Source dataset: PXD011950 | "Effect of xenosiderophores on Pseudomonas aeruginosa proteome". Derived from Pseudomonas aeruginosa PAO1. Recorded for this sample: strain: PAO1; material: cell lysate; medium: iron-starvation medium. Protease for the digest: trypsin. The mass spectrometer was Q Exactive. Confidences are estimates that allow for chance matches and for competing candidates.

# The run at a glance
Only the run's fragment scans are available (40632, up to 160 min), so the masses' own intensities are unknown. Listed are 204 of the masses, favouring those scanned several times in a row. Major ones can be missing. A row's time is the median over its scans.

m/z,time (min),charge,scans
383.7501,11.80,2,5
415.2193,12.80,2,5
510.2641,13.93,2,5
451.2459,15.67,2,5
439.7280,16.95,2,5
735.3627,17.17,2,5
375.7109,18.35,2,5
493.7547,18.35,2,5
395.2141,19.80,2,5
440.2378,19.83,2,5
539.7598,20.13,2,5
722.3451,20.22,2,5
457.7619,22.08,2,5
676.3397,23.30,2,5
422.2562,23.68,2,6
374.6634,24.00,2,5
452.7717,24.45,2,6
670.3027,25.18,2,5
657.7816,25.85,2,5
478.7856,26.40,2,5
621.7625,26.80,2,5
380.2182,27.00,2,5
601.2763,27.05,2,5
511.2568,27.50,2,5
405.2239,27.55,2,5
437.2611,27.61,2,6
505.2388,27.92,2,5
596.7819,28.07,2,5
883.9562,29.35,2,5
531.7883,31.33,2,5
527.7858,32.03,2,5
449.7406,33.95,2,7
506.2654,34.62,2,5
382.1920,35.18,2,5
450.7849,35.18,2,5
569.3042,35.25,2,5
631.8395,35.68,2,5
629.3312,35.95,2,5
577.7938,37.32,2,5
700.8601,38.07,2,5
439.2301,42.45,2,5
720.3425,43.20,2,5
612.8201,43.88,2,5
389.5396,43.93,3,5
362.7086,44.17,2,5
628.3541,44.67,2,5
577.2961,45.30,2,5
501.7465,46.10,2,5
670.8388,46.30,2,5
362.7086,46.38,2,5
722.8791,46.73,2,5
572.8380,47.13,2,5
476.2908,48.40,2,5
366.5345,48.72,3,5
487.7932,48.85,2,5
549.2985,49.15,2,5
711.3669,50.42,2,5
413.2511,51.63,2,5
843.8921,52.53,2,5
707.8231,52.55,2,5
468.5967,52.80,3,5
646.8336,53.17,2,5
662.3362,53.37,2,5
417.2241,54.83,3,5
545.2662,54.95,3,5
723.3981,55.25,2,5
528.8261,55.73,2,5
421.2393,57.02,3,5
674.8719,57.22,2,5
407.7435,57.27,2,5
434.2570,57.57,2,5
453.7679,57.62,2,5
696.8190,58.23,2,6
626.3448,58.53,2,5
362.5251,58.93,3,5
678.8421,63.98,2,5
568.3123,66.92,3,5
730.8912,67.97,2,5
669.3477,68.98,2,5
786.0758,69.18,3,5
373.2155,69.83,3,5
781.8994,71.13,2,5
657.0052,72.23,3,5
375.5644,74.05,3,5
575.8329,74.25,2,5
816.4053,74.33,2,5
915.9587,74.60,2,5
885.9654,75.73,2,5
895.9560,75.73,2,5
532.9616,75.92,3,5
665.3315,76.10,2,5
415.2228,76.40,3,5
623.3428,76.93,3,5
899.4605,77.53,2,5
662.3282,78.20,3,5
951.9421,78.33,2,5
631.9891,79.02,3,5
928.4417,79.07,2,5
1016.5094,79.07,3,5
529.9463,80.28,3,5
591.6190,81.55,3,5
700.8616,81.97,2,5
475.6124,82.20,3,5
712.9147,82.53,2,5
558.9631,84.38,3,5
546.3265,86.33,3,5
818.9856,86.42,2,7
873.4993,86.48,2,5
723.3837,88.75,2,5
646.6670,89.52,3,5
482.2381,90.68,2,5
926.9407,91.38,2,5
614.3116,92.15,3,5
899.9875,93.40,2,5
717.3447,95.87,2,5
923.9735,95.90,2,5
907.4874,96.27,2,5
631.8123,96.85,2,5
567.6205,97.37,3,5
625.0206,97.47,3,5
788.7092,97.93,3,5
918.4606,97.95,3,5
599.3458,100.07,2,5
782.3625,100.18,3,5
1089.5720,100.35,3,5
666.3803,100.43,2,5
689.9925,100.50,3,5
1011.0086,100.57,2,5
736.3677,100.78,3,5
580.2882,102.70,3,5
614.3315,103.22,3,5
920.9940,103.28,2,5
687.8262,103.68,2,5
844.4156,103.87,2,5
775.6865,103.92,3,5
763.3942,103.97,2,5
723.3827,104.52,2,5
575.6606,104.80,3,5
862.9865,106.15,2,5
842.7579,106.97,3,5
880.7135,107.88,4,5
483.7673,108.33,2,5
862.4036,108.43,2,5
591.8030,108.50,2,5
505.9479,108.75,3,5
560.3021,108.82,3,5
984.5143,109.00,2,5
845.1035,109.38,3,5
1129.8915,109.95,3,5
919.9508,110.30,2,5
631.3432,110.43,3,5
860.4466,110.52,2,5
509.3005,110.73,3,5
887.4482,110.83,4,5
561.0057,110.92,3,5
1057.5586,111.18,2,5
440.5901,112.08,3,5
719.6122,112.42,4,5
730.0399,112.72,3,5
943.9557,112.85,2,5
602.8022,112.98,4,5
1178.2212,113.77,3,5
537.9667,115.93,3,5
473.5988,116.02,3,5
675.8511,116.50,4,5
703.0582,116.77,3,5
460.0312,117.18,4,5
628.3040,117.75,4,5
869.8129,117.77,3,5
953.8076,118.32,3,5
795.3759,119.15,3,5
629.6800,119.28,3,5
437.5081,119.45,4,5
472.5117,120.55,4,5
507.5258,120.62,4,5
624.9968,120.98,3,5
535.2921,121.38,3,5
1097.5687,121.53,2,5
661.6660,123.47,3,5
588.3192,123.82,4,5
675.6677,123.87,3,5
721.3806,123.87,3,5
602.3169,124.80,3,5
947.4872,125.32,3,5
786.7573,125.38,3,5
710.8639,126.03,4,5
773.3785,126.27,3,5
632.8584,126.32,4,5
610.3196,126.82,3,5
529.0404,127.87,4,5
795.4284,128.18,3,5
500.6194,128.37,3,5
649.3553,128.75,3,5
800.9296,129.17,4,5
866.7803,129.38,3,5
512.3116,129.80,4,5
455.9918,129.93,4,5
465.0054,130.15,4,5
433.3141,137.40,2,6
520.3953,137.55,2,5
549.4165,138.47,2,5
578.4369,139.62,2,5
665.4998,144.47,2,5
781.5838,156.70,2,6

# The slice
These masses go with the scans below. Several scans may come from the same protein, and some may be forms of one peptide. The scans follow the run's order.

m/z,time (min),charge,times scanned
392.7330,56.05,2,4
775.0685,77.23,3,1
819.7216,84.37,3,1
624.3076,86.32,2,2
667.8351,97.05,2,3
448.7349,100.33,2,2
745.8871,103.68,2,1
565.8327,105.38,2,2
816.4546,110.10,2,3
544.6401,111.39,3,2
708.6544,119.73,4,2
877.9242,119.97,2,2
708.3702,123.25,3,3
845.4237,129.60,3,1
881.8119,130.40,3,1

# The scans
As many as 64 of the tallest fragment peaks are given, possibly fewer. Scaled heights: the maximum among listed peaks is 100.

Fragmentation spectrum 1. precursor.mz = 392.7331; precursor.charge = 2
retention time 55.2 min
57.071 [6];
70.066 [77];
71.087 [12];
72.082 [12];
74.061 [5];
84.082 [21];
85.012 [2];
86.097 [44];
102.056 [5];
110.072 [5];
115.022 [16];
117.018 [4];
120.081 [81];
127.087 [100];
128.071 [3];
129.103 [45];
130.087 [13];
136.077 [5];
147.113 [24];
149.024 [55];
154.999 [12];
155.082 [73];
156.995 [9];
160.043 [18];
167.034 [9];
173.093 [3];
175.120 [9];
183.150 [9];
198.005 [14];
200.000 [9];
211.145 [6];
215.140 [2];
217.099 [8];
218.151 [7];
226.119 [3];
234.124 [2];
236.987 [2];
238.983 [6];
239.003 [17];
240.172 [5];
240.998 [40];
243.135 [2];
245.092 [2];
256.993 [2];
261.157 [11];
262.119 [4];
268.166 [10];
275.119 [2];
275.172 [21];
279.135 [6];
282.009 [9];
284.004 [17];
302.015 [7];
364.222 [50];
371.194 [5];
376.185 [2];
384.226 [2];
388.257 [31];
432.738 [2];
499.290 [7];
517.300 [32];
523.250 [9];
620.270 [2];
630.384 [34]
Interpretation: GPLELGAK
Certainty: confident, 99%
Source protein: AsmA domain-containing protein (PA5146, Q9HU38)
Explained peaks:
57.071 [6] = unknown;
70.066 [77] = Imm-P;
71.087 [12] = unknown;
72.082 [12] = unknown;
74.061 [5] = unknown;
84.082 [21] = Imm-K-NH3;
85.012 [2] = unknown;
86.097 [44] = Imm-L/I;
102.056 [5] = Imm-E;
110.072 [5] = unknown;
115.022 [16] = unknown;
117.018 [4] = unknown;
120.081 [81] = unknown;
127.087 [100] = a_2;
128.071 [3] = unknown;
129.103 [45] = y_1-H2O;
130.087 [13] = y_1-NH3;
136.077 [5] = unknown;
147.113 [24] = y_1;
149.024 [55] = unknown;
154.999 [12] = unknown;
155.082 [73] = b_2;
156.995 [9] = unknown;
160.043 [18] = unknown;
167.034 [9] = unknown;
173.093 [3] = unknown;
175.120 [9] = unknown;
183.150 [9] = internal-PL-CO;
198.005 [14] = unknown;
200.000 [9] = unknown;
211.145 [6] = internal-PL;
215.140 [2] = internal-LE-CO;
217.099 [8] = unknown;
218.151 [7] = y_2;
226.119 [3] = unknown;
234.124 [2] = unknown;
236.987 [2] = unknown;
238.983 [6] = unknown;
239.003 [17] = unknown;
240.172 [5] = a_3;
240.998 [40] = unknown;
243.135 [2] = internal-LE;
245.092 [2] = unknown;
256.993 [2] = unknown;
261.157 [11] = unknown;
262.119 [4] = unknown;
268.166 [10] = b_3;
275.119 [2] = unknown;
275.172 [21] = y_3;
279.135 [6] = unknown;
282.009 [9] = unknown;
284.004 [17] = unknown;
302.015 [7] = unknown;
364.222 [50] = y_7++;
371.194 [5] = internal-ELGA;
376.185 [2] = unknown;
384.226 [2] = unknown;
388.257 [31] = y_4;
432.738 [2] = unknown;
499.290 [7] = y_5-H2O;
517.300 [32] = y_5;
523.250 [9] = unknown;
620.270 [2] = unknown;
630.384 [34] = y_6

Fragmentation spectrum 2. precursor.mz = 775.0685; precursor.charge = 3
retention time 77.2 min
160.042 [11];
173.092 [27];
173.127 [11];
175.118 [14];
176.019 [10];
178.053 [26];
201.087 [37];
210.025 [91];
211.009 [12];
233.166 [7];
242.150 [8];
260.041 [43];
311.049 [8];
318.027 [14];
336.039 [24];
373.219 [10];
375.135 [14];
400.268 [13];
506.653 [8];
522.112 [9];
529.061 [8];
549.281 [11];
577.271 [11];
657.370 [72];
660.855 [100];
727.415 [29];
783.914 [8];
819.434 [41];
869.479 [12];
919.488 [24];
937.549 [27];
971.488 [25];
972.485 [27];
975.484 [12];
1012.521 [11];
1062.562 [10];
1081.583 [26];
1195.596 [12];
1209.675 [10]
Interpretation: AEVDATVASAAQGNTPLPEKPTR
Certainty: fairly confident, 90%
Source protein: AsmA domain-containing protein (PA5146, Q9HU38)
Explained peaks:
160.042 [11] = unknown;
173.092 [27] = a_2;
173.127 [11] = unknown;
175.118 [14] = y_1;
176.019 [10] = unknown;
178.053 [26] = unknown;
201.087 [37] = b_2;
210.025 [91] = unknown;
211.009 [12] = unknown;
233.166 [7] = unknown;
242.150 [8] = unknown;
260.041 [43] = unknown;
311.049 [8] = unknown;
318.027 [14] = unknown;
336.039 [24] = unknown;
373.219 [10] = y_3;
375.135 [14] = unknown;
400.268 [13] = unknown;
506.653 [8] = unknown;
522.112 [9] = unknown;
529.061 [8] = unknown;
549.281 [11] = unknown;
577.271 [11] = unknown;
657.370 [72] = unknown;
660.855 [100] = y_12-NH3++;
727.415 [29] = y_6;
783.914 [8] = y_15++;
819.434 [41] = y_16++;
869.479 [12] = unknown;
919.488 [24] = y_18++;
937.549 [27] = y_8;
971.488 [25] = unknown;
972.485 [27] = unknown;
975.484 [12] = unknown;
1012.521 [11] = y_20++;
1062.562 [10] = unknown;
1081.583 [26] = unknown;
1195.596 [12] = unknown;
1209.675 [10] = y_11

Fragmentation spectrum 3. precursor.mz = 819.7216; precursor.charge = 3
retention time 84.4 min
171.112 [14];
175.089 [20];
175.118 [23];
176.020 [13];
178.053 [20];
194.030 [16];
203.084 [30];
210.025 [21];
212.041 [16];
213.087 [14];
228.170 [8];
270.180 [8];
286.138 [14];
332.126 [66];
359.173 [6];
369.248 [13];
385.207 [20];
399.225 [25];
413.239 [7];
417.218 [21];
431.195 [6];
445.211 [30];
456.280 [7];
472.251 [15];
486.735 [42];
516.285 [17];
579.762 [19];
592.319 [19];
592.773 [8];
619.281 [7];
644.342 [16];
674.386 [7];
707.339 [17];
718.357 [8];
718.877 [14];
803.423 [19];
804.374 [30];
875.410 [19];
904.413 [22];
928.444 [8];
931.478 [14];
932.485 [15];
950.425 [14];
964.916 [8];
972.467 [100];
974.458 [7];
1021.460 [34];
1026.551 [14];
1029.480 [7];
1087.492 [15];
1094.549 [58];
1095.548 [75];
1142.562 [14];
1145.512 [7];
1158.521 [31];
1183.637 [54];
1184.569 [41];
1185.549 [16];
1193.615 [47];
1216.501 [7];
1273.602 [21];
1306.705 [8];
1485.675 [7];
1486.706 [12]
Interpretation: IGVEIQGDKSDMPDPAC(cam)QVNQR
Certainty: confident, 99%
Source protein: AsmA domain-containing protein (PA5146, Q9HU38)
Explained peaks:
171.112 [14] = b_2;
175.089 [20] = unknown;
175.118 [23] = y_1;
176.020 [13] = unknown;
178.053 [20] = unknown;
194.030 [16] = unknown;
203.084 [30] = unknown;
210.025 [21] = unknown;
212.041 [16] = unknown;
213.087 [14] = unknown;
228.170 [8] = unknown;
270.180 [8] = b_3;
286.138 [14] = internal-GVE;
332.126 [66] = unknown;
359.173 [6] = unknown;
369.248 [13] = unknown;
385.207 [20] = unknown;
399.225 [25] = b_4;
413.239 [7] = unknown;
417.218 [21] = y_3;
431.195 [6] = unknown;
445.211 [30] = unknown;
456.280 [7] = unknown;
472.251 [15] = unknown;
486.735 [42] = y_8++;
516.285 [17] = y_4;
579.762 [19] = unknown;
592.319 [19] = unknown;
592.773 [8] = y_10++;
619.281 [7] = unknown;
644.342 [16] = y_5;
674.386 [7] = unknown;
707.339 [17] = unknown;
718.357 [8] = unknown;
718.877 [14] = unknown;
803.423 [19] = unknown;
804.374 [30] = y_6;
875.410 [19] = y_7;
904.413 [22] = unknown;
928.444 [8] = unknown;
931.478 [14] = unknown;
932.485 [15] = unknown;
950.425 [14] = unknown;
964.916 [8] = y_17-NH3++;
972.467 [100] = y_8;
974.458 [7] = unknown;
1021.460 [34] = y_18-NH3++;
1026.551 [14] = unknown;
1029.480 [7] = unknown;
1087.492 [15] = y_9;
1094.549 [58] = unknown;
1095.548 [75] = unknown;
1142.562 [14] = b_11;
1145.512 [7] = unknown;
1158.521 [31] = unknown;
1183.637 [54] = unknown;
1184.569 [41] = unknown;
1185.549 [16] = unknown;
1193.615 [47] = unknown;
1216.501 [7] = unknown;
1273.602 [21] = b_12;
1306.705 [8] = unknown;
1485.675 [7] = b_14;
1486.706 [12] = unknown
Probably co-isolated: AMEIVYQEEELKR (2+, m/z 819.41): b_2 at 203.08 | b_3 at 332.13 | b_4 at 445.21 | b_6 at 707.34 | y_6 at 803.42 | y_7 at 931.48 | y_8 at 1094.55 | y_9 at 1193.62

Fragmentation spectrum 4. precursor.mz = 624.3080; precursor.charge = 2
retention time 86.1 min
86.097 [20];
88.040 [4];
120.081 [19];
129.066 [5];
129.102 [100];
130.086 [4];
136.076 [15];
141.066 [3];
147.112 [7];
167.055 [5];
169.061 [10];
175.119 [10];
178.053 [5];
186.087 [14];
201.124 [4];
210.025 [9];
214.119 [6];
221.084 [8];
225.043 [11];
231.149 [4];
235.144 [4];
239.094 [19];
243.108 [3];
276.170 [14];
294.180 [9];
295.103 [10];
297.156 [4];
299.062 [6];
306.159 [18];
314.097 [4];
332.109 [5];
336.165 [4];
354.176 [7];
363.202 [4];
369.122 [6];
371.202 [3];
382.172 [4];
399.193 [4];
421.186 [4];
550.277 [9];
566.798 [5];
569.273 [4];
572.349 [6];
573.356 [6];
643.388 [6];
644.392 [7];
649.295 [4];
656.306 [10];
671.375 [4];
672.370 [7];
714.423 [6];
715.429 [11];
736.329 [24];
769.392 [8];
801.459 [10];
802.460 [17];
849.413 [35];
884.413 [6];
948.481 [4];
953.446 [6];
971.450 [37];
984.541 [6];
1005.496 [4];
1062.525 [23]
Interpretation: GQGGVISLDDMR
Certainty: confident, 99%
Source protein: AsmA domain-containing protein (PA5146, Q9HU38)
Explained peaks:
86.097 [20] = Imm-L/I;
88.040 [4] = Imm-D;
120.081 [19] = unknown;
129.066 [5] = unknown;
129.102 [100] = unknown;
130.086 [4] = unknown;
136.076 [15] = unknown;
141.066 [3] = unknown;
147.112 [7] = unknown;
167.055 [5] = unknown;
169.061 [10] = b_2-NH3;
175.119 [10] = y_1;
178.053 [5] = unknown;
186.087 [14] = b_2;
201.124 [4] = unknown;
210.025 [9] = unknown;
214.119 [6] = internal-GGV;
221.084 [8] = unknown;
225.043 [11] = unknown;
231.149 [4] = unknown;
235.144 [4] = unknown;
239.094 [19] = unknown;
243.108 [3] = b_3;
276.170 [14] = unknown;
294.180 [9] = unknown;
295.103 [10] = unknown;
297.156 [4] = unknown;
299.062 [6] = unknown;
306.159 [18] = y_2;
314.097 [4] = unknown;
332.109 [5] = unknown;
336.165 [4] = unknown;
354.176 [7] = unknown;
363.202 [4] = unknown;
369.122 [6] = unknown;
371.202 [3] = unknown;
382.172 [4] = b_5-NH3;
399.193 [4] = unknown;
421.186 [4] = y_3;
550.277 [9] = unknown;
566.798 [5] = unknown;
569.273 [4] = unknown;
572.349 [6] = unknown;
573.356 [6] = unknown;
643.388 [6] = unknown;
644.392 [7] = unknown;
649.295 [4] = y_5;
656.306 [10] = unknown;
671.375 [4] = unknown;
672.370 [7] = unknown;
714.423 [6] = unknown;
715.429 [11] = unknown;
736.329 [24] = y_6;
769.392 [8] = unknown;
801.459 [10] = unknown;
802.460 [17] = unknown;
849.413 [35] = y_7;
884.413 [6] = unknown;
948.481 [4] = y_8;
953.446 [6] = unknown;
971.450 [37] = unknown;
984.541 [6] = unknown;
1005.496 [4] = y_9;
1062.525 [23] = y_10

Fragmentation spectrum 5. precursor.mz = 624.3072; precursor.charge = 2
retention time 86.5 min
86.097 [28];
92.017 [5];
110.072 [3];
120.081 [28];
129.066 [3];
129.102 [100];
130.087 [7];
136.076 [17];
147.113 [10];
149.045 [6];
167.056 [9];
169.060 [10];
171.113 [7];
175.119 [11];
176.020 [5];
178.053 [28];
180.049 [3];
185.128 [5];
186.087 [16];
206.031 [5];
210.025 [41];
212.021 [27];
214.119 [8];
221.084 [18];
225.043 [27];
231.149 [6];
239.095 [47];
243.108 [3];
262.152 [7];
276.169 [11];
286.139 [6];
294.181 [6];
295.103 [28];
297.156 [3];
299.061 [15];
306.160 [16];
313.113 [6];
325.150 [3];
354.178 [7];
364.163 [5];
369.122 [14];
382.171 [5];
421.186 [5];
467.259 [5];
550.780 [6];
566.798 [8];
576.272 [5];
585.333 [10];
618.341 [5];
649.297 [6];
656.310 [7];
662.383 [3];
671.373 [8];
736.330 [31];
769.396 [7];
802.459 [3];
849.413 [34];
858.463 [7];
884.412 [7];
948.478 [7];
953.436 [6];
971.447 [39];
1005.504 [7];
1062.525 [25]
Same precursor as scan 4 and at about the same time. Recurring here: scan 4's y_2, y_3, y_5, y_6, y_7, y_8, y_9 and y_10.
Interpretation: GQGGVISLDDMR
Certainty: confident, 99%
Source protein: AsmA domain-containing protein (PA5146, Q9HU38)
Explained peaks:
86.097 [28] = Imm-L/I;
92.017 [5] = unknown;
110.072 [3] = unknown;
120.081 [28] = unknown;
129.066 [3] = unknown;
129.102 [100] = unknown;
130.087 [7] = unknown;
136.076 [17] = unknown;
147.113 [10] = unknown;
149.045 [6] = unknown;
167.056 [9] = unknown;
169.060 [10] = b_2-NH3;
171.113 [7] = unknown;
175.119 [11] = y_1;
176.020 [5] = unknown;
178.053 [28] = unknown;
180.049 [3] = unknown;
185.128 [5] = unknown;
186.087 [16] = b_2;
206.031 [5] = unknown;
210.025 [41] = unknown;
212.021 [27] = unknown;
214.119 [8] = internal-GGV;
221.084 [18] = unknown;
225.043 [27] = unknown;
231.149 [6] = unknown;
239.095 [47] = unknown;
243.108 [3] = b_3;
262.152 [7] = unknown;
276.169 [11] = unknown;
286.139 [6] = unknown;
294.181 [6] = unknown;
295.103 [28] = unknown;
297.156 [3] = unknown;
299.061 [15] = unknown;
306.160 [16] = y_2;
313.113 [6] = unknown;
325.150 [3] = unknown;
354.178 [7] = unknown;
364.163 [5] = unknown;
369.122 [14] = unknown;
382.171 [5] = b_5-NH3;
421.186 [5] = y_3;
467.259 [5] = unknown;
550.780 [6] = unknown;
566.798 [8] = unknown;
576.272 [5] = unknown;
585.333 [10] = unknown;
618.341 [5] = unknown;
649.297 [6] = y_5;
656.310 [7] = unknown;
662.383 [3] = unknown;
671.373 [8] = unknown;
736.330 [31] = y_6;
769.396 [7] = unknown;
802.459 [3] = unknown;
849.413 [34] = y_7;
858.463 [7] = unknown;
884.412 [7] = unknown;
948.478 [7] = y_8;
953.436 [6] = unknown;
971.447 [39] = unknown;
1005.504 [7] = y_9;
1062.525 [25] = y_10

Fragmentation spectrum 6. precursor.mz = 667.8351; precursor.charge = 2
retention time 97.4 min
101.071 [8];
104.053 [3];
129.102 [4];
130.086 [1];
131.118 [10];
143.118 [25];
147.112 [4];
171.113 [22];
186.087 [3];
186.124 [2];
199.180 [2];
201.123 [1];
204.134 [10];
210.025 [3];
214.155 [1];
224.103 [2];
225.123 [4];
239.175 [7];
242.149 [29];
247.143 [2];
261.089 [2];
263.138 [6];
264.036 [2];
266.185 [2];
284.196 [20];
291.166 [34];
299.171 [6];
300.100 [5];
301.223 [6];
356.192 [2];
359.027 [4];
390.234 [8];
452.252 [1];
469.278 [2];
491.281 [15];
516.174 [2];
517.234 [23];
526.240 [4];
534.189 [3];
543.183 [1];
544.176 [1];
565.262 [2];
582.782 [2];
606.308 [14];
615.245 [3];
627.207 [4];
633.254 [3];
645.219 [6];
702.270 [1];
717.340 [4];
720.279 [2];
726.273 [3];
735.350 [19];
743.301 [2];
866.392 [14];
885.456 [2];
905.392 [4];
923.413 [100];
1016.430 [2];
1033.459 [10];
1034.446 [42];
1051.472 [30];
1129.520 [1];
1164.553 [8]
Interpretation: GLIQGMEDTVSGK
Certainty: confident, 99%
Source protein: Elongation factor G 1 (fusA, Q9HWD2)
Explained peaks:
101.071 [8] = Imm-Q;
104.053 [3] = Imm-M;
129.102 [4] = y_1-H2O;
130.086 [1] = y_1-NH3;
131.118 [10] = unknown;
143.118 [25] = a_2;
147.112 [4] = y_1;
171.113 [22] = b_2;
186.087 [3] = internal-QG;
186.124 [2] = y_2-H2O;
199.180 [2] = unknown;
201.123 [1] = internal-TV;
204.134 [10] = y_2;
210.025 [3] = unknown;
214.155 [1] = internal-IQ-CO;
224.103 [2] = unknown;
225.123 [4] = unknown;
239.175 [7] = unknown;
242.149 [29] = internal-IQ;
247.143 [2] = unknown;
261.089 [2] = internal-ME;
263.138 [6] = unknown;
264.036 [2] = unknown;
266.185 [2] = b_3-H2O;
284.196 [20] = b_3;
291.166 [34] = y_3;
299.171 [6] = internal-IQG;
300.100 [5] = unknown;
301.223 [6] = unknown;
356.192 [2] = unknown;
359.027 [4] = unknown;
390.234 [8] = y_4;
452.252 [1] = b_5-NH3;
469.278 [2] = b_5;
491.281 [15] = y_5;
516.174 [2] = unknown;
517.234 [23] = y_10-H2O++;
526.240 [4] = y_10++;
534.189 [3] = unknown;
543.183 [1] = unknown;
544.176 [1] = unknown;
565.262 [2] = unknown;
582.782 [2] = y_11++;
606.308 [14] = y_6;
615.245 [3] = unknown;
627.207 [4] = unknown;
633.254 [3] = unknown;
645.219 [6] = unknown;
702.270 [1] = unknown;
717.340 [4] = y_7-H2O;
720.279 [2] = unknown;
726.273 [3] = unknown;
735.350 [19] = y_7;
743.301 [2] = unknown;
866.392 [14] = y_8;
885.456 [2] = unknown;
905.392 [4] = unknown;
923.413 [100] = y_9;
1016.430 [2] = unknown;
1033.459 [10] = y_10-H2O;
1034.446 [42] = y_10-NH3;
1051.472 [30] = y_10;
1129.520 [1] = unknown;
1164.553 [8] = y_11

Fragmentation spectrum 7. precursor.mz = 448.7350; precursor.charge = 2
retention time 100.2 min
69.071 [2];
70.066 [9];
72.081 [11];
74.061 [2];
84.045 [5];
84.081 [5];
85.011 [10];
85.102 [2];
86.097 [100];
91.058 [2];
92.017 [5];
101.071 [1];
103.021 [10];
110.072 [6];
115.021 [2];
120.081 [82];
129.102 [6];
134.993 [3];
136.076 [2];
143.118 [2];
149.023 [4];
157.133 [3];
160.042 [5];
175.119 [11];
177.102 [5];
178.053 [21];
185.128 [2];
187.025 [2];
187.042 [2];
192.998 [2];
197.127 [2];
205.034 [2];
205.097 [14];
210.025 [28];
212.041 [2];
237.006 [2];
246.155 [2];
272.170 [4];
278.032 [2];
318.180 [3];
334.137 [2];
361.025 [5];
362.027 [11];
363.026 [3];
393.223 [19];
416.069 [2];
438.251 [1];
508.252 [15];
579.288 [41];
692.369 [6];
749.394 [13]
Interpretation: FGIADFAR
Certainty: confident, 99%
Source protein: AsmA domain-containing protein (PA5146, Q9HU38)
Explained peaks:
69.071 [2] = unknown;
70.066 [9] = unknown;
72.081 [11] = unknown;
74.061 [2] = unknown;
84.045 [5] = unknown;
84.081 [5] = unknown;
85.011 [10] = unknown;
85.102 [2] = unknown;
86.097 [100] = Imm-L/I;
91.058 [2] = unknown;
92.017 [5] = unknown;
101.071 [1] = unknown;
103.021 [10] = unknown;
110.072 [6] = unknown;
115.021 [2] = unknown;
120.081 [82] = Imm-F;
129.102 [6] = unknown;
134.993 [3] = unknown;
136.076 [2] = unknown;
143.118 [2] = unknown;
149.023 [4] = unknown;
157.133 [3] = internal-IA-CO;
160.042 [5] = unknown;
175.119 [11] = y_1;
177.102 [5] = a_2;
178.053 [21] = unknown;
185.128 [2] = internal-IA;
187.025 [2] = unknown;
187.042 [2] = unknown;
192.998 [2] = unknown;
197.127 [2] = unknown;
205.034 [2] = unknown;
205.097 [14] = b_2;
210.025 [28] = unknown;
212.041 [2] = unknown;
237.006 [2] = unknown;
246.155 [2] = y_2;
272.170 [4] = unknown;
278.032 [2] = unknown;
318.180 [3] = b_3;
334.137 [2] = internal-ADF;
361.025 [5] = unknown;
362.027 [11] = unknown;
363.026 [3] = unknown;
393.223 [19] = y_3;
416.069 [2] = unknown;
438.251 [1] = unknown;
508.252 [15] = y_4;
579.288 [41] = y_5;
692.369 [6] = y_6;
749.394 [13] = y_7

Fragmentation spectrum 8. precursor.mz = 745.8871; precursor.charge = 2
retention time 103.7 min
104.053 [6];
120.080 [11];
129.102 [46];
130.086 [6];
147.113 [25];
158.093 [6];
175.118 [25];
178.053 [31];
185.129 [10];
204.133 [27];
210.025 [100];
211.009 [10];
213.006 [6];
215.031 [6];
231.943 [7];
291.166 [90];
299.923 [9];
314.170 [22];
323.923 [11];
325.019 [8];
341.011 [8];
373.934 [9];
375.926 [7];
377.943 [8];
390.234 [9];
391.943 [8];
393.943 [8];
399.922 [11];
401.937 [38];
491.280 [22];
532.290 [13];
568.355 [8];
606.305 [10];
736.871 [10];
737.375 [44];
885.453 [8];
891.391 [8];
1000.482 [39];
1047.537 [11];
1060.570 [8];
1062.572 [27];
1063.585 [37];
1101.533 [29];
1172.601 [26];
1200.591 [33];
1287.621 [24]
Relative to scan 6, this peptide measures about 156.10 Da heavier. Recurring here: that scan's y_1, y_2, y_3, y_4, y_5 and y_6.
Interpretation: RGLIQGMEDTVSGK
Certainty: confident, 99%
Source protein: Elongation factor G 1 (fusA, Q9HWD2)
Explained peaks:
104.053 [6] = Imm-M;
120.080 [11] = unknown;
129.102 [46] = y_1-H2O;
130.086 [6] = y_1-NH3;
147.113 [25] = y_1;
158.093 [6] = unknown;
175.118 [25] = unknown;
178.053 [31] = unknown;
185.129 [10] = unknown;
204.133 [27] = y_2;
210.025 [100] = unknown;
211.009 [10] = unknown;
213.006 [6] = unknown;
215.031 [6] = unknown;
231.943 [7] = unknown;
291.166 [90] = y_3;
299.923 [9] = unknown;
314.170 [22] = unknown;
323.923 [11] = unknown;
325.019 [8] = unknown;
341.011 [8] = unknown;
373.934 [9] = unknown;
375.926 [7] = unknown;
377.943 [8] = unknown;
390.234 [9] = y_4;
391.943 [8] = unknown;
393.943 [8] = unknown;
399.922 [11] = unknown;
401.937 [38] = unknown;
491.280 [22] = y_5;
532.290 [13] = unknown;
568.355 [8] = b_5;
606.305 [10] = y_6;
736.871 [10] = precursor-H2O++;
737.375 [44] = precursor-NH3++;
885.453 [8] = b_8;
891.391 [8] = unknown;
1000.482 [39] = b_9;
1047.537 [11] = unknown;
1060.570 [8] = unknown;
1062.572 [27] = unknown;
1063.585 [37] = unknown;
1101.533 [29] = b_10;
1172.601 [26] = a_11;
1200.591 [33] = b_11;
1287.621 [24] = b_12

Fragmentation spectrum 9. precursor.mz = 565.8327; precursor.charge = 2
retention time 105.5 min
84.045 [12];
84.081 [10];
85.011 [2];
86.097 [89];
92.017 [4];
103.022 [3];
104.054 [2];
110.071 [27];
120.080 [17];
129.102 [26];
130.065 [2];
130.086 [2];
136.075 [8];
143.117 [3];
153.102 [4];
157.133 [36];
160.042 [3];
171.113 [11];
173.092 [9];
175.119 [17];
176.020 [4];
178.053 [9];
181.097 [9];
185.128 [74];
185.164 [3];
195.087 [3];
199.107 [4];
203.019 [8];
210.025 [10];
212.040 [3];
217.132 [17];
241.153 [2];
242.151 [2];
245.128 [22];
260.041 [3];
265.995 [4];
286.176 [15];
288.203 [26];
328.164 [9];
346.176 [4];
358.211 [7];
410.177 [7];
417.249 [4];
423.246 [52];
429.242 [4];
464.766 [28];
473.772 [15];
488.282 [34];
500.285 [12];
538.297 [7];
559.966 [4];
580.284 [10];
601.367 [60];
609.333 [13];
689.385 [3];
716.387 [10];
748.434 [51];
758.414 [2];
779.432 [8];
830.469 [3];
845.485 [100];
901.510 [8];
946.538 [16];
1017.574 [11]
Interpretation: IATPFIAELR
Certainty: confident, 99%
Source protein: Tryptophan--tRNA ligase (trpS, Q9HVX6)
Explained peaks:
84.045 [12] = Imm-E-H2O;
84.081 [10] = unknown;
85.011 [2] = unknown;
86.097 [89] = Imm-L/I;
92.017 [4] = unknown;
103.022 [3] = unknown;
104.054 [2] = unknown;
110.071 [27] = unknown;
120.080 [17] = Imm-F;
129.102 [26] = unknown;
130.065 [2] = unknown;
130.086 [2] = unknown;
136.075 [8] = unknown;
143.117 [3] = unknown;
153.102 [4] = unknown;
157.133 [36] = a_2;
160.042 [3] = unknown;
171.113 [11] = internal-TP-CO;
173.092 [9] = internal-AT;
175.119 [17] = y_1;
176.020 [4] = unknown;
178.053 [9] = unknown;
181.097 [9] = internal-TP-H2O;
185.128 [74] = b_2;
185.164 [3] = unknown;
195.087 [3] = unknown;
199.107 [4] = internal-TP;
203.019 [8] = unknown;
210.025 [10] = unknown;
212.040 [3] = unknown;
217.132 [17] = internal-PF-CO;
241.153 [2] = unknown;
242.151 [2] = unknown;
245.128 [22] = internal-PF;
260.041 [3] = unknown;
265.995 [4] = unknown;
286.176 [15] = b_3;
288.203 [26] = y_2;
328.164 [9] = internal-TPF-H2O;
346.176 [4] = internal-TPF;
358.211 [7] = internal-PFI;
410.177 [7] = unknown;
417.249 [4] = y_3;
423.246 [52] = y_7++;
429.242 [4] = unknown;
464.766 [28] = y_8-H2O++;
473.772 [15] = y_8++;
488.282 [34] = y_4;
500.285 [12] = y_9-H2O++;
538.297 [7] = unknown;
559.966 [4] = unknown;
580.284 [10] = unknown;
601.367 [60] = y_5;
609.333 [13] = unknown;
689.385 [3] = unknown;
716.387 [10] = unknown;
748.434 [51] = y_6;
758.414 [2] = unknown;
779.432 [8] = unknown;
830.469 [3] = unknown;
845.485 [100] = y_7;
901.510 [8] = unknown;
946.538 [16] = y_8;
1017.574 [11] = y_9

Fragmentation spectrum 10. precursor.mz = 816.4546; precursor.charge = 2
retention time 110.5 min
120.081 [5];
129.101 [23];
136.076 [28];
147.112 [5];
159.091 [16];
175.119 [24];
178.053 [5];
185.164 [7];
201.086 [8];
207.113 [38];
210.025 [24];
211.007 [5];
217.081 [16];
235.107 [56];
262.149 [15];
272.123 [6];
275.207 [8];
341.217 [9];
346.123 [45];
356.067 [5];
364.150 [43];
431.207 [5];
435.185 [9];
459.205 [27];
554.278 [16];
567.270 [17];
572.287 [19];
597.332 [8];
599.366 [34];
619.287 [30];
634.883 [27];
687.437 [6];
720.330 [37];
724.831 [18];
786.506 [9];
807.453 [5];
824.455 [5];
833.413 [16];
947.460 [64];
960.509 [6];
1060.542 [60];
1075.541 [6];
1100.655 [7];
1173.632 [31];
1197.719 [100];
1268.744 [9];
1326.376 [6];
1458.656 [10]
Interpretation: YAEAPSNIVEALVKK
Certainty: confident, 99%
Source protein: Elongation factor G 1 (fusA, Q9HWD2)
Explained peaks:
120.081 [5] = unknown;
129.101 [23] = y_1-H2O;
136.076 [28] = Imm-Y;
147.112 [5] = y_1;
159.091 [16] = unknown;
175.119 [24] = unknown;
178.053 [5] = unknown;
185.164 [7] = unknown;
201.086 [8] = unknown;
207.113 [38] = a_2;
210.025 [24] = unknown;
211.007 [5] = unknown;
217.081 [16] = unknown;
235.107 [56] = b_2;
262.149 [15] = unknown;
272.123 [6] = internal-AEA;
275.207 [8] = y_2;
341.217 [9] = unknown;
346.123 [45] = unknown;
356.067 [5] = unknown;
364.150 [43] = b_3;
431.207 [5] = unknown;
435.185 [9] = b_4;
459.205 [27] = unknown;
554.278 [16] = unknown;
567.270 [17] = unknown;
572.287 [19] = unknown;
597.332 [8] = unknown;
599.366 [34] = y_11++;
619.287 [30] = unknown;
634.883 [27] = y_12++;
687.437 [6] = y_6;
720.330 [37] = unknown;
724.831 [18] = unknown;
786.506 [9] = y_7;
807.453 [5] = precursor-H2O++;
824.455 [5] = unknown;
833.413 [16] = unknown;
947.460 [64] = unknown;
960.509 [6] = unknown;
1060.542 [60] = unknown;
1075.541 [6] = unknown;
1100.655 [7] = y_10;
1173.632 [31] = unknown;
1197.719 [100] = y_11;
1268.744 [9] = y_12;
1326.376 [6] = unknown;
1458.656 [10] = unknown
Probably co-isolated: SEEILINITPMESR (2+, m/z 816.42): y_1 at 175.12 | b_2 at 217.08 | y_2 at 262.15 | b_3 at 346.12 | b_4 at 459.21 | b_5 at 572.29 | y_5 at 619.29 | y_6 at 720.33 | y_7 at 833.41 | y_8 at 947.46 | y_9 at 1060.54 | y_10 at 1173.63

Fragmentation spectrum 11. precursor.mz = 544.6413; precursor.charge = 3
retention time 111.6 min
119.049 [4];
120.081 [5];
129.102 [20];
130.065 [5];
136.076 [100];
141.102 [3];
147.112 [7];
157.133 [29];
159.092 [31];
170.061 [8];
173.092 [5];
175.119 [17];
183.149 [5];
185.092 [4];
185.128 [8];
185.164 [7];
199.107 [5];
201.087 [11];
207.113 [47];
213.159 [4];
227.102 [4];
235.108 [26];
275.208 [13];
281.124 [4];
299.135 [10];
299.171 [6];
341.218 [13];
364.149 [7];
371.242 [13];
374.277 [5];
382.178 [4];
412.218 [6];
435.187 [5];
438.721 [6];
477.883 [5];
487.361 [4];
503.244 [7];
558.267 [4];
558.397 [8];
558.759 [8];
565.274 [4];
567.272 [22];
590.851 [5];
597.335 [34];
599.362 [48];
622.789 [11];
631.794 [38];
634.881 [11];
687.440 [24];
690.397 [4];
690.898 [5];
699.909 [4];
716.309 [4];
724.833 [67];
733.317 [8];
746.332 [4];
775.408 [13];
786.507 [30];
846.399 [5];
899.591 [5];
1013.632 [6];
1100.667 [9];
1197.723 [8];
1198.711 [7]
The same neutral mass as scan 10, at another charge. Recurring here: that scan's y_1, y_2, y_6, y_7, y_10, y_11, y_11++ and y_12++.
Interpretation: YAEAPSNIVEALVKK
Certainty: confident, 99%
Source protein: Elongation factor G 1 (fusA, Q9HWD2)
Explained peaks:
119.049 [4] = unknown;
120.081 [5] = unknown;
129.102 [20] = y_1-H2O;
130.065 [5] = unknown;
136.076 [100] = Imm-Y;
141.102 [3] = unknown;
147.112 [7] = y_1;
157.133 [29] = internal-AL-CO;
159.092 [31] = unknown;
170.061 [8] = unknown;
173.092 [5] = internal-AE-CO;
175.119 [17] = unknown;
183.149 [5] = unknown;
185.092 [4] = internal-PS;
185.128 [8] = internal-AL;
185.164 [7] = internal-IV-CO;
199.107 [5] = unknown;
201.087 [11] = internal-AE;
207.113 [47] = a_2;
213.159 [4] = internal-IV;
227.102 [4] = unknown;
235.108 [26] = b_2;
275.208 [13] = y_2;
281.124 [4] = internal-PSN-H2O;
299.135 [10] = internal-PSN;
299.171 [6] = unknown;
341.218 [13] = unknown;
364.149 [7] = b_3;
371.242 [13] = unknown;
374.277 [5] = y_3;
382.178 [4] = unknown;
412.218 [6] = internal-PSNI;
435.187 [5] = b_4;
438.721 [6] = unknown;
477.883 [5] = unknown;
487.361 [4] = y_4;
503.244 [7] = unknown;
558.267 [4] = unknown;
558.397 [8] = y_5;
558.759 [8] = unknown;
565.274 [4] = unknown;
567.272 [22] = unknown;
590.851 [5] = y_11-NH3++;
597.335 [34] = unknown;
599.362 [48] = y_11++;
622.789 [11] = unknown;
631.794 [38] = unknown;
634.881 [11] = y_12++;
687.440 [24] = y_6;
690.397 [4] = y_13-H2O++;
690.898 [5] = y_13-H2O++ isotope;
699.909 [4] = unknown;
716.309 [4] = unknown;
724.833 [67] = unknown;
733.317 [8] = b_7;
746.332 [4] = unknown;
775.408 [13] = unknown;
786.507 [30] = y_7;
846.399 [5] = b_8;
899.591 [5] = y_8;
1013.632 [6] = y_9;
1100.667 [9] = y_10;
1197.723 [8] = y_11;
1198.711 [7] = unknown

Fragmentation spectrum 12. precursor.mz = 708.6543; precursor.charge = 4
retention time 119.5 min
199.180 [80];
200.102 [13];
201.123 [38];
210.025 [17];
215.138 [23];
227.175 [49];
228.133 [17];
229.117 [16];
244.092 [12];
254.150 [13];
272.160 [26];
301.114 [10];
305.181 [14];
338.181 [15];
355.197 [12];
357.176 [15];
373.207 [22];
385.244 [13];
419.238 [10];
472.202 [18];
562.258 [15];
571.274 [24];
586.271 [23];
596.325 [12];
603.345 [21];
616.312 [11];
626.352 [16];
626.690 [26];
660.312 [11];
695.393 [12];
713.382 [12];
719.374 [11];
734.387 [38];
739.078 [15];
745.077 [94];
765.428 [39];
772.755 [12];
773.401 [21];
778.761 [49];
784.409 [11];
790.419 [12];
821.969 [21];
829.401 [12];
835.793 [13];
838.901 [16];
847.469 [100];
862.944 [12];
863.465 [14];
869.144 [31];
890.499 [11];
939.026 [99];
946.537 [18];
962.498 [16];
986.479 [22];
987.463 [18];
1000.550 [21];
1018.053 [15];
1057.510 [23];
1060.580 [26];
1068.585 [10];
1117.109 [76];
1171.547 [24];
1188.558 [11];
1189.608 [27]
Interpretation: ILTGITPTGTPHLGNYAGAIRPAILASR
Certainty: fairly confident, 90%
Source protein: Tryptophan--tRNA ligase (trpS, Q9HVX6)
Explained peaks:
199.180 [80] = a_2;
200.102 [13] = internal-AGA;
201.123 [38] = unknown;
210.025 [17] = unknown;
215.138 [23] = unknown;
227.175 [49] = b_2;
228.133 [17] = unknown;
229.117 [16] = unknown;
244.092 [12] = unknown;
254.150 [13] = internal-LTG-H2O;
272.160 [26] = internal-LTG;
301.114 [10] = unknown;
305.181 [14] = unknown;
338.181 [15] = unknown;
355.197 [12] = unknown;
357.176 [15] = internal-TPTG;
373.207 [22] = internal-TGIT;
385.244 [13] = b_4;
419.238 [10] = unknown;
472.202 [18] = unknown;
562.258 [15] = unknown;
571.274 [24] = unknown;
586.271 [23] = unknown;
596.325 [12] = unknown;
603.345 [21] = unknown;
616.312 [11] = unknown;
626.352 [16] = y_18+++;
626.690 [26] = y_18+++ isotope;
660.312 [11] = unknown;
695.393 [12] = unknown;
713.382 [12] = unknown;
719.374 [11] = unknown;
734.387 [38] = unknown;
739.078 [15] = unknown;
745.077 [94] = y_22+++;
765.428 [39] = y_15++;
772.755 [12] = unknown;
773.401 [21] = unknown;
778.761 [49] = y_23+++;
784.409 [11] = unknown;
790.419 [12] = unknown;
821.969 [21] = y_16++;
829.401 [12] = unknown;
835.793 [13] = unknown;
838.901 [16] = unknown;
847.469 [100] = unknown;
862.944 [12] = unknown;
863.465 [14] = unknown;
869.144 [31] = y_26+++;
890.499 [11] = y_17++;
939.026 [99] = y_18++;
946.537 [18] = unknown;
962.498 [16] = unknown;
986.479 [22] = unknown;
987.463 [18] = unknown;
1000.550 [21] = unknown;
1018.053 [15] = y_20++;
1057.510 [23] = unknown;
1060.580 [26] = unknown;
1068.585 [10] = y_21++;
1117.109 [76] = y_22++;
1171.547 [24] = unknown;
1188.558 [11] = unknown;
1189.608 [27] = unknown

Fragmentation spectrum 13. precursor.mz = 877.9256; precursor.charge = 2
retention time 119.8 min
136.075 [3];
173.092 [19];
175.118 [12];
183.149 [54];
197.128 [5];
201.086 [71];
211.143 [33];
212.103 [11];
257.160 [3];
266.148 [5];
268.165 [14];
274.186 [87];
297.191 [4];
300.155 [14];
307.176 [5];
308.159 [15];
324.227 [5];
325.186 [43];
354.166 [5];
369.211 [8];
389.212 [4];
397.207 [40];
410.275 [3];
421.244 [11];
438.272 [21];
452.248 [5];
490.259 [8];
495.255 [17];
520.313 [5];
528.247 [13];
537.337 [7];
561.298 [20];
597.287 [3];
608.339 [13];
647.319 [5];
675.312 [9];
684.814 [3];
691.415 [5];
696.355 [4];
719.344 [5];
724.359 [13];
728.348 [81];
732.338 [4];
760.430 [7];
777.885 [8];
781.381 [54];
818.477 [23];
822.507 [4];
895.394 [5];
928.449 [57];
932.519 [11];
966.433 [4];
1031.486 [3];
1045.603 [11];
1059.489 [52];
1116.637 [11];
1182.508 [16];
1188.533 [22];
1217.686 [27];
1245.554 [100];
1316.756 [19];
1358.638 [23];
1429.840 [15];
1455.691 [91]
Interpretation: AEVPLGEMFGYATDVR
Certainty: confident, 99%
Source protein: Elongation factor G 1 (fusA, Q9HWD2) (or a close relative)
Explained peaks:
136.075 [3] = Imm-Y;
173.092 [19] = a_2;
175.118 [12] = y_1;
183.149 [54] = internal-PL-CO;
197.128 [5] = internal-VP;
201.086 [71] = b_2;
211.143 [33] = internal-PL;
212.103 [11] = unknown;
257.160 [3] = y_2-NH3;
266.148 [5] = unknown;
268.165 [14] = internal-PLG;
274.186 [87] = y_2;
297.191 [4] = unknown;
300.155 [14] = b_3;
307.176 [5] = unknown;
308.159 [15] = unknown;
324.227 [5] = unknown;
325.186 [43] = unknown;
354.166 [5] = unknown;
369.211 [8] = a_4;
389.212 [4] = y_3;
397.207 [40] = b_4;
410.275 [3] = unknown;
421.244 [11] = unknown;
438.272 [21] = unknown;
452.248 [5] = unknown;
490.259 [8] = y_4;
495.255 [17] = unknown;
520.313 [5] = unknown;
528.247 [13] = internal-PLGEM;
537.337 [7] = unknown;
561.298 [20] = y_5;
597.287 [3] = unknown;
608.339 [13] = unknown;
647.319 [5] = unknown;
675.312 [9] = internal-PLGEMF;
684.814 [3] = unknown;
691.415 [5] = unknown;
696.355 [4] = b_7;
719.344 [5] = y_13-H2O++;
724.359 [13] = y_6;
728.348 [81] = y_13++;
732.338 [4] = unknown;
760.430 [7] = unknown;
777.885 [8] = y_14++;
781.381 [54] = y_7;
818.477 [23] = unknown;
822.507 [4] = unknown;
895.394 [5] = unknown;
928.449 [57] = y_8;
932.519 [11] = unknown;
966.433 [4] = unknown;
1031.486 [3] = b_10;
1045.603 [11] = unknown;
1059.489 [52] = y_9;
1116.637 [11] = unknown;
1182.508 [16] = unknown;
1188.533 [22] = y_10;
1217.686 [27] = unknown;
1245.554 [100] = y_11;
1316.756 [19] = unknown;
1358.638 [23] = y_12;
1429.840 [15] = unknown;
1455.691 [91] = y_13
Probably co-isolated: NPILVTALNPIIGYQK (2+, m/z 877.52): b_2 at 212.10 | b_3 at 325.19 | b_4 at 438.27 | y_4 at 495.26 | b_5 at 537.34 | y_5 at 608.34 | y_7 at 818.48 | b_8 at 822.51 | y_8 at 932.52 | y_9 at 1045.60 | y_10 at 1116.64 | y_11 at 1217.69 | y_12 at 1316.76 | y_13 at 1429.84

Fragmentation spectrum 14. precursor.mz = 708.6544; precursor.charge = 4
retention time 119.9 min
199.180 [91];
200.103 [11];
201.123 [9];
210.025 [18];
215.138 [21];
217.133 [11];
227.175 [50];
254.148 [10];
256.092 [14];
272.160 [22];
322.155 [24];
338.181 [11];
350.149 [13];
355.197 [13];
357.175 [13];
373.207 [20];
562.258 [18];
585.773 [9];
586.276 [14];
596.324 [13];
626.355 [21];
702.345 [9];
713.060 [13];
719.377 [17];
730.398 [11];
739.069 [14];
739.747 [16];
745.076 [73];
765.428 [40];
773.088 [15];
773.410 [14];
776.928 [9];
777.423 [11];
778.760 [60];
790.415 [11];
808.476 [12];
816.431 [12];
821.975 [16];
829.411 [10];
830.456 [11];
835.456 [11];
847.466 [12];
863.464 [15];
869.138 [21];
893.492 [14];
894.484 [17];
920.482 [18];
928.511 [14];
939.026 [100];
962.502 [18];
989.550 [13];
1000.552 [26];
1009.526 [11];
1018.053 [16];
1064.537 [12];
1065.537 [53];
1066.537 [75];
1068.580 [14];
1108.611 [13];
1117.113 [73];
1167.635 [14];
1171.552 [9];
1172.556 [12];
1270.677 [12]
The same precursor as scan 12 and at about the same time. Recurring here: that scan's y_18++, y_18+++, y_20++, y_21++, y_22++, y_22+++, y_23+++ and y_26+++.
Interpretation: ILTGITPTGTPHLGNYAGAIRPAILASR
Certainty: fairly confident, 90%
Source protein: Tryptophan--tRNA ligase (trpS, Q9HVX6)
Explained peaks:
199.180 [91] = a_2;
200.103 [11] = internal-AGA;
201.123 [9] = unknown;
210.025 [18] = unknown;
215.138 [21] = internal-LT;
217.133 [11] = unknown;
227.175 [50] = b_2;
254.148 [10] = internal-LTG-H2O;
256.092 [14] = unknown;
272.160 [22] = internal-LTG;
322.155 [24] = unknown;
338.181 [11] = unknown;
350.149 [13] = unknown;
355.197 [13] = unknown;
357.175 [13] = internal-TPTG;
373.207 [20] = internal-TGIT;
562.258 [18] = unknown;
585.773 [9] = unknown;
586.276 [14] = unknown;
596.324 [13] = unknown;
626.355 [21] = y_18+++;
702.345 [9] = unknown;
713.060 [13] = unknown;
719.377 [17] = unknown;
730.398 [11] = unknown;
739.069 [14] = unknown;
739.747 [16] = unknown;
745.076 [73] = y_22+++;
765.428 [40] = y_15++;
773.088 [15] = unknown;
773.410 [14] = unknown;
776.928 [9] = unknown;
777.423 [11] = unknown;
778.760 [60] = y_23+++;
790.415 [11] = unknown;
808.476 [12] = unknown;
816.431 [12] = unknown;
821.975 [16] = y_16++;
829.411 [10] = unknown;
830.456 [11] = unknown;
835.456 [11] = y_25+++;
847.466 [12] = unknown;
863.464 [15] = unknown;
869.138 [21] = y_26+++;
893.492 [14] = unknown;
894.484 [17] = unknown;
920.482 [18] = unknown;
928.511 [14] = unknown;
939.026 [100] = y_18++;
962.502 [18] = unknown;
989.550 [13] = y_19++;
1000.552 [26] = unknown;
1009.526 [11] = unknown;
1018.053 [16] = y_20++;
1064.537 [12] = unknown;
1065.537 [53] = unknown;
1066.537 [75] = unknown;
1068.580 [14] = y_21++;
1108.611 [13] = unknown;
1117.113 [73] = y_22++;
1167.635 [14] = y_23++;
1171.552 [9] = unknown;
1172.556 [12] = unknown;
1270.677 [12] = unknown

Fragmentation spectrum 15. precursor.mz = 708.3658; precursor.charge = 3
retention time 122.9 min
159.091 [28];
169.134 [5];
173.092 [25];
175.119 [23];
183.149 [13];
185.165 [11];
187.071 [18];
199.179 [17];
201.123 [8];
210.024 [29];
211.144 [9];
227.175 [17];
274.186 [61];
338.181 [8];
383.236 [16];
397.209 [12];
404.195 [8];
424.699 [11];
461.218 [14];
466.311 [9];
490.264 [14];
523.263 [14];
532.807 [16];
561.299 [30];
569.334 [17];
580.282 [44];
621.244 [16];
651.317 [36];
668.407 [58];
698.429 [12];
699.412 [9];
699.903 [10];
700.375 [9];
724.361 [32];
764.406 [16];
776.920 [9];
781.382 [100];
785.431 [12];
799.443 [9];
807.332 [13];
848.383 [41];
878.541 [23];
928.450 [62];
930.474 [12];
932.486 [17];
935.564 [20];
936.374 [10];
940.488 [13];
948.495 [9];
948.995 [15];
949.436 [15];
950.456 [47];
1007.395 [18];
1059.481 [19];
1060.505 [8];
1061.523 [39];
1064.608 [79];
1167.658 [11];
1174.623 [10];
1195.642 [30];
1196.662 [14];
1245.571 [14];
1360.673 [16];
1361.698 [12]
Compared with scan 13, this peptide measures about 368.24 Da heavier. Recurring here: scan 13's y_1, y_2, y_4, y_5, y_6, y_7, y_8 and y_9. Shifted by that mass: scan 13's b_2 to 569.33 (b_5 here), b_3 to 668.41 (b_6 here), b_7 to 1064.61 (b_10 here).
Interpretation: VIRAEVPLGEMFGYATDVR
Certainty: fairly confident, 90%
Source protein: Elongation factor G 1 (fusA, Q9HWD2) (or a close relative)
Explained peaks:
159.091 [28] = unknown;
169.134 [5] = unknown;
173.092 [25] = internal-AT;
175.119 [23] = y_1;
183.149 [13] = internal-PL-CO;
185.165 [11] = a_2;
187.071 [18] = internal-GE;
199.179 [17] = unknown;
201.123 [8] = unknown;
210.024 [29] = unknown;
211.144 [9] = internal-PL;
227.175 [17] = unknown;
274.186 [61] = y_2;
338.181 [8] = unknown;
383.236 [16] = b_7++;
397.209 [12] = internal-AEVP;
404.195 [8] = unknown;
424.699 [11] = unknown;
461.218 [14] = unknown;
466.311 [9] = unknown;
490.264 [14] = y_4;
523.263 [14] = unknown;
532.807 [16] = b_10++;
561.299 [30] = y_5;
569.334 [17] = b_5;
580.282 [44] = unknown;
621.244 [16] = unknown;
651.317 [36] = unknown;
668.407 [58] = b_6;
698.429 [12] = unknown;
699.412 [9] = unknown;
699.903 [10] = unknown;
700.375 [9] = b_13++;
724.361 [32] = y_6;
764.406 [16] = unknown;
776.920 [9] = unknown;
781.382 [100] = y_7;
785.431 [12] = unknown;
799.443 [9] = unknown;
807.332 [13] = unknown;
848.383 [41] = unknown;
878.541 [23] = b_8;
928.450 [62] = y_8;
930.474 [12] = unknown;
932.486 [17] = unknown;
935.564 [20] = b_9;
936.374 [10] = unknown;
940.488 [13] = unknown;
948.495 [9] = unknown;
948.995 [15] = unknown;
949.436 [15] = unknown;
950.456 [47] = unknown;
1007.395 [18] = unknown;
1059.481 [19] = y_9;
1060.505 [8] = unknown;
1061.523 [39] = unknown;
1064.608 [79] = b_10;
1167.658 [11] = a_11;
1174.623 [10] = unknown;
1195.642 [30] = b_11;
1196.662 [14] = unknown;
1245.571 [14] = unknown;
1360.673 [16] = unknown;
1361.698 [12] = unknown

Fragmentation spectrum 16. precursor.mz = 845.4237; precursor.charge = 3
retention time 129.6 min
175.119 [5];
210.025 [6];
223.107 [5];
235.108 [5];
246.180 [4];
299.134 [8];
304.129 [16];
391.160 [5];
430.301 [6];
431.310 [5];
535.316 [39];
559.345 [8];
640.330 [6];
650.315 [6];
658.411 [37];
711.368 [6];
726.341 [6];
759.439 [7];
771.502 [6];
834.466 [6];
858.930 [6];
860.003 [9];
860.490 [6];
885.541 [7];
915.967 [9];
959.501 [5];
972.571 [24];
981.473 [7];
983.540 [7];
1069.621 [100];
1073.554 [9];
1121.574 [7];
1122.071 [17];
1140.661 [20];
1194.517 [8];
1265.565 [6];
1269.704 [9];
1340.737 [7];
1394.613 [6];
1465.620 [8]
Interpretation: ASYSMEFSKYAEAPSNIVEALVK
Certainty: confident, 99%
Source protein: Elongation factor G 1 (fusA, Q9HWD2)
Explained peaks:
175.119 [5] = unknown;
210.025 [6] = unknown;
223.107 [5] = unknown;
235.108 [5] = internal-FS;
246.180 [4] = y_2;
299.134 [8] = internal-PSN;
304.129 [16] = b_3-H2O;
391.160 [5] = b_4-H2O;
430.301 [6] = y_4;
431.310 [5] = unknown;
535.316 [39] = y_10++;
559.345 [8] = y_5;
640.330 [6] = internal-PSNIVE;
650.315 [6] = unknown;
658.411 [37] = y_6;
711.368 [6] = unknown;
726.341 [6] = unknown;
759.439 [7] = unknown;
771.502 [6] = y_7;
834.466 [6] = unknown;
858.930 [6] = unknown;
860.003 [9] = unknown;
860.490 [6] = unknown;
885.541 [7] = y_8;
915.967 [9] = unknown;
959.501 [5] = unknown;
972.571 [24] = y_9;
981.473 [7] = unknown;
983.540 [7] = unknown;
1069.621 [100] = y_10;
1073.554 [9] = unknown;
1121.574 [7] = unknown;
1122.071 [17] = unknown;
1140.661 [20] = y_11;
1194.517 [8] = b_10;
1265.565 [6] = b_11;
1269.704 [9] = y_12;
1340.737 [7] = y_13;
1394.613 [6] = b_12;
1465.620 [8] = b_13

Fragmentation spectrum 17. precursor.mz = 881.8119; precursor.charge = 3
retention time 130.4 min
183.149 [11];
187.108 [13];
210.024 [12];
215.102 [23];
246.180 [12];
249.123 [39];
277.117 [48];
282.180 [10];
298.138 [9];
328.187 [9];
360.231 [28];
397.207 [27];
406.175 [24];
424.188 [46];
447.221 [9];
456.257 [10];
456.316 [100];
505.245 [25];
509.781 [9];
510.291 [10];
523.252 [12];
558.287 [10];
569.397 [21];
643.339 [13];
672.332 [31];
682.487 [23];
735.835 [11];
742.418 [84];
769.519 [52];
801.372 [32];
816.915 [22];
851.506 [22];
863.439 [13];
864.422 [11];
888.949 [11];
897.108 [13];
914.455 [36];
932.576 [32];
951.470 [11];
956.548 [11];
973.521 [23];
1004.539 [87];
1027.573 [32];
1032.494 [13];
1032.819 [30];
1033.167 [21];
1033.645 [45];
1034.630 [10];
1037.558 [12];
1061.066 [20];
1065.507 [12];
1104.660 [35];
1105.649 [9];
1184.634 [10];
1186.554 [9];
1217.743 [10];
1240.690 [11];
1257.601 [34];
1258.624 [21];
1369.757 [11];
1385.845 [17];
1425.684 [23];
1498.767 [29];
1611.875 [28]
Interpretation: EFFVLPEAVIEENVATLPGLDGRK
Certainty: fairly confident, 90%
Source protein: Tryptophan--tRNA ligase (trpS, Q9HVX6)
Explained peaks:
183.149 [11] = unknown;
187.108 [13] = unknown;
210.024 [12] = unknown;
215.102 [23] = unknown;
246.180 [12] = unknown;
249.123 [39] = a_2;
277.117 [48] = b_2;
282.180 [10] = unknown;
298.138 [9] = internal-PEA;
328.187 [9] = unknown;
360.231 [28] = y_3;
397.207 [27] = internal-PEAV;
406.175 [24] = b_3-H2O;
424.188 [46] = b_3;
447.221 [9] = unknown;
456.257 [10] = unknown;
456.316 [100] = unknown;
505.245 [25] = b_4-H2O;
509.781 [9] = unknown;
510.291 [10] = internal-PEAVI;
523.252 [12] = b_4;
558.287 [10] = unknown;
569.397 [21] = unknown;
643.339 [13] = unknown;
672.332 [31] = unknown;
682.487 [23] = unknown;
735.835 [11] = unknown;
742.418 [84] = y_7;
769.519 [52] = unknown;
801.372 [32] = unknown;
816.915 [22] = unknown;
851.506 [22] = unknown;
863.439 [13] = unknown;
864.422 [11] = unknown;
888.949 [11] = unknown;
897.108 [13] = unknown;
914.455 [36] = unknown;
932.576 [32] = unknown;
951.470 [11] = unknown;
956.548 [11] = y_9;
973.521 [23] = unknown;
1004.539 [87] = y_19++;
1027.573 [32] = y_10;
1032.494 [13] = unknown;
1032.819 [30] = unknown;
1033.167 [21] = unknown;
1033.645 [45] = unknown;
1034.630 [10] = unknown;
1037.558 [12] = unknown;
1061.066 [20] = y_20++;
1065.507 [12] = unknown;
1104.660 [35] = unknown;
1105.649 [9] = unknown;
1184.634 [10] = unknown;
1186.554 [9] = unknown;
1217.743 [10] = unknown;
1240.690 [11] = y_12;
1257.601 [34] = unknown;
1258.624 [21] = unknown;
1369.757 [11] = y_13;
1385.845 [17] = unknown;
1425.684 [23] = unknown;
1498.767 [29] = y_14;
1611.875 [28] = y_15

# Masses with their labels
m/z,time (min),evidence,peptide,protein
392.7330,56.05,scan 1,GPLELGAK,AsmA domain-containing protein (Q9HU38)
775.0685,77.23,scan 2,AEVDATVASAAQGNTPLPEKPTR,AsmA domain-containing protein (Q9HU38)
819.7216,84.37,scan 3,IGVEIQGDKSDMPDPAC(cam)QVNQR,AsmA domain-containing protein (Q9HU38)
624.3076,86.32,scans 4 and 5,GQGGVISLDDMR,AsmA domain-containing protein (Q9HU38)
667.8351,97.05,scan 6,GLIQGMEDTVSGK,fusA
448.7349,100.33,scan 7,FGIADFAR,AsmA domain-containing protein (Q9HU38)
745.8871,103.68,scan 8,RGLIQGMEDTVSGK,fusA
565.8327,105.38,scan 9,IATPFIAELR,trpS
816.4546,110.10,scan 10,YAEAPSNIVEALVKK,fusA
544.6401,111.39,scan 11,YAEAPSNIVEALVKK,fusA
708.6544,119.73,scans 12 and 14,ILTGITPTGTPHLGNYAGAIRPAILASR,trpS
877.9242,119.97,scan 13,AEVPLGEMFGYATDVR,fusA (or a close relative)
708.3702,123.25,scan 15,VIRAEVPLGEMFGYATDVR,fusA (or a close relative)
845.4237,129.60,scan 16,ASYSMEFSKYAEAPSNIVEALVK,fusA
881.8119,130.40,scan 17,EFFVLPEAVIEENVATLPGLDGRK,trpS

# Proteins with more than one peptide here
- Scans 1, 2, 3, 4, 5 and 7: 5 peptides of AsmA domain-containing protein (PA5146, Q9HU38). These scans cover residues 382-389, 424-446, 490-501, 662-683 and 695-702 of its 750 residues.
- Scans 6, 8, 10, 11, 13, 15 and 16: 6 peptides of Elongation factor G 1 (fusA, Q9HWD2). These scans cover residues 642-674 and 681-704 of its 706 residues. 2 of the peptides could also come from a close relative.
- Scans 9, 12, 14 and 17: 3 peptides of Tryptophan--tRNA ligase (trpS, Q9HVX6). These scans cover residues 5-32, 181-204 and 319-328 of its 448 residues.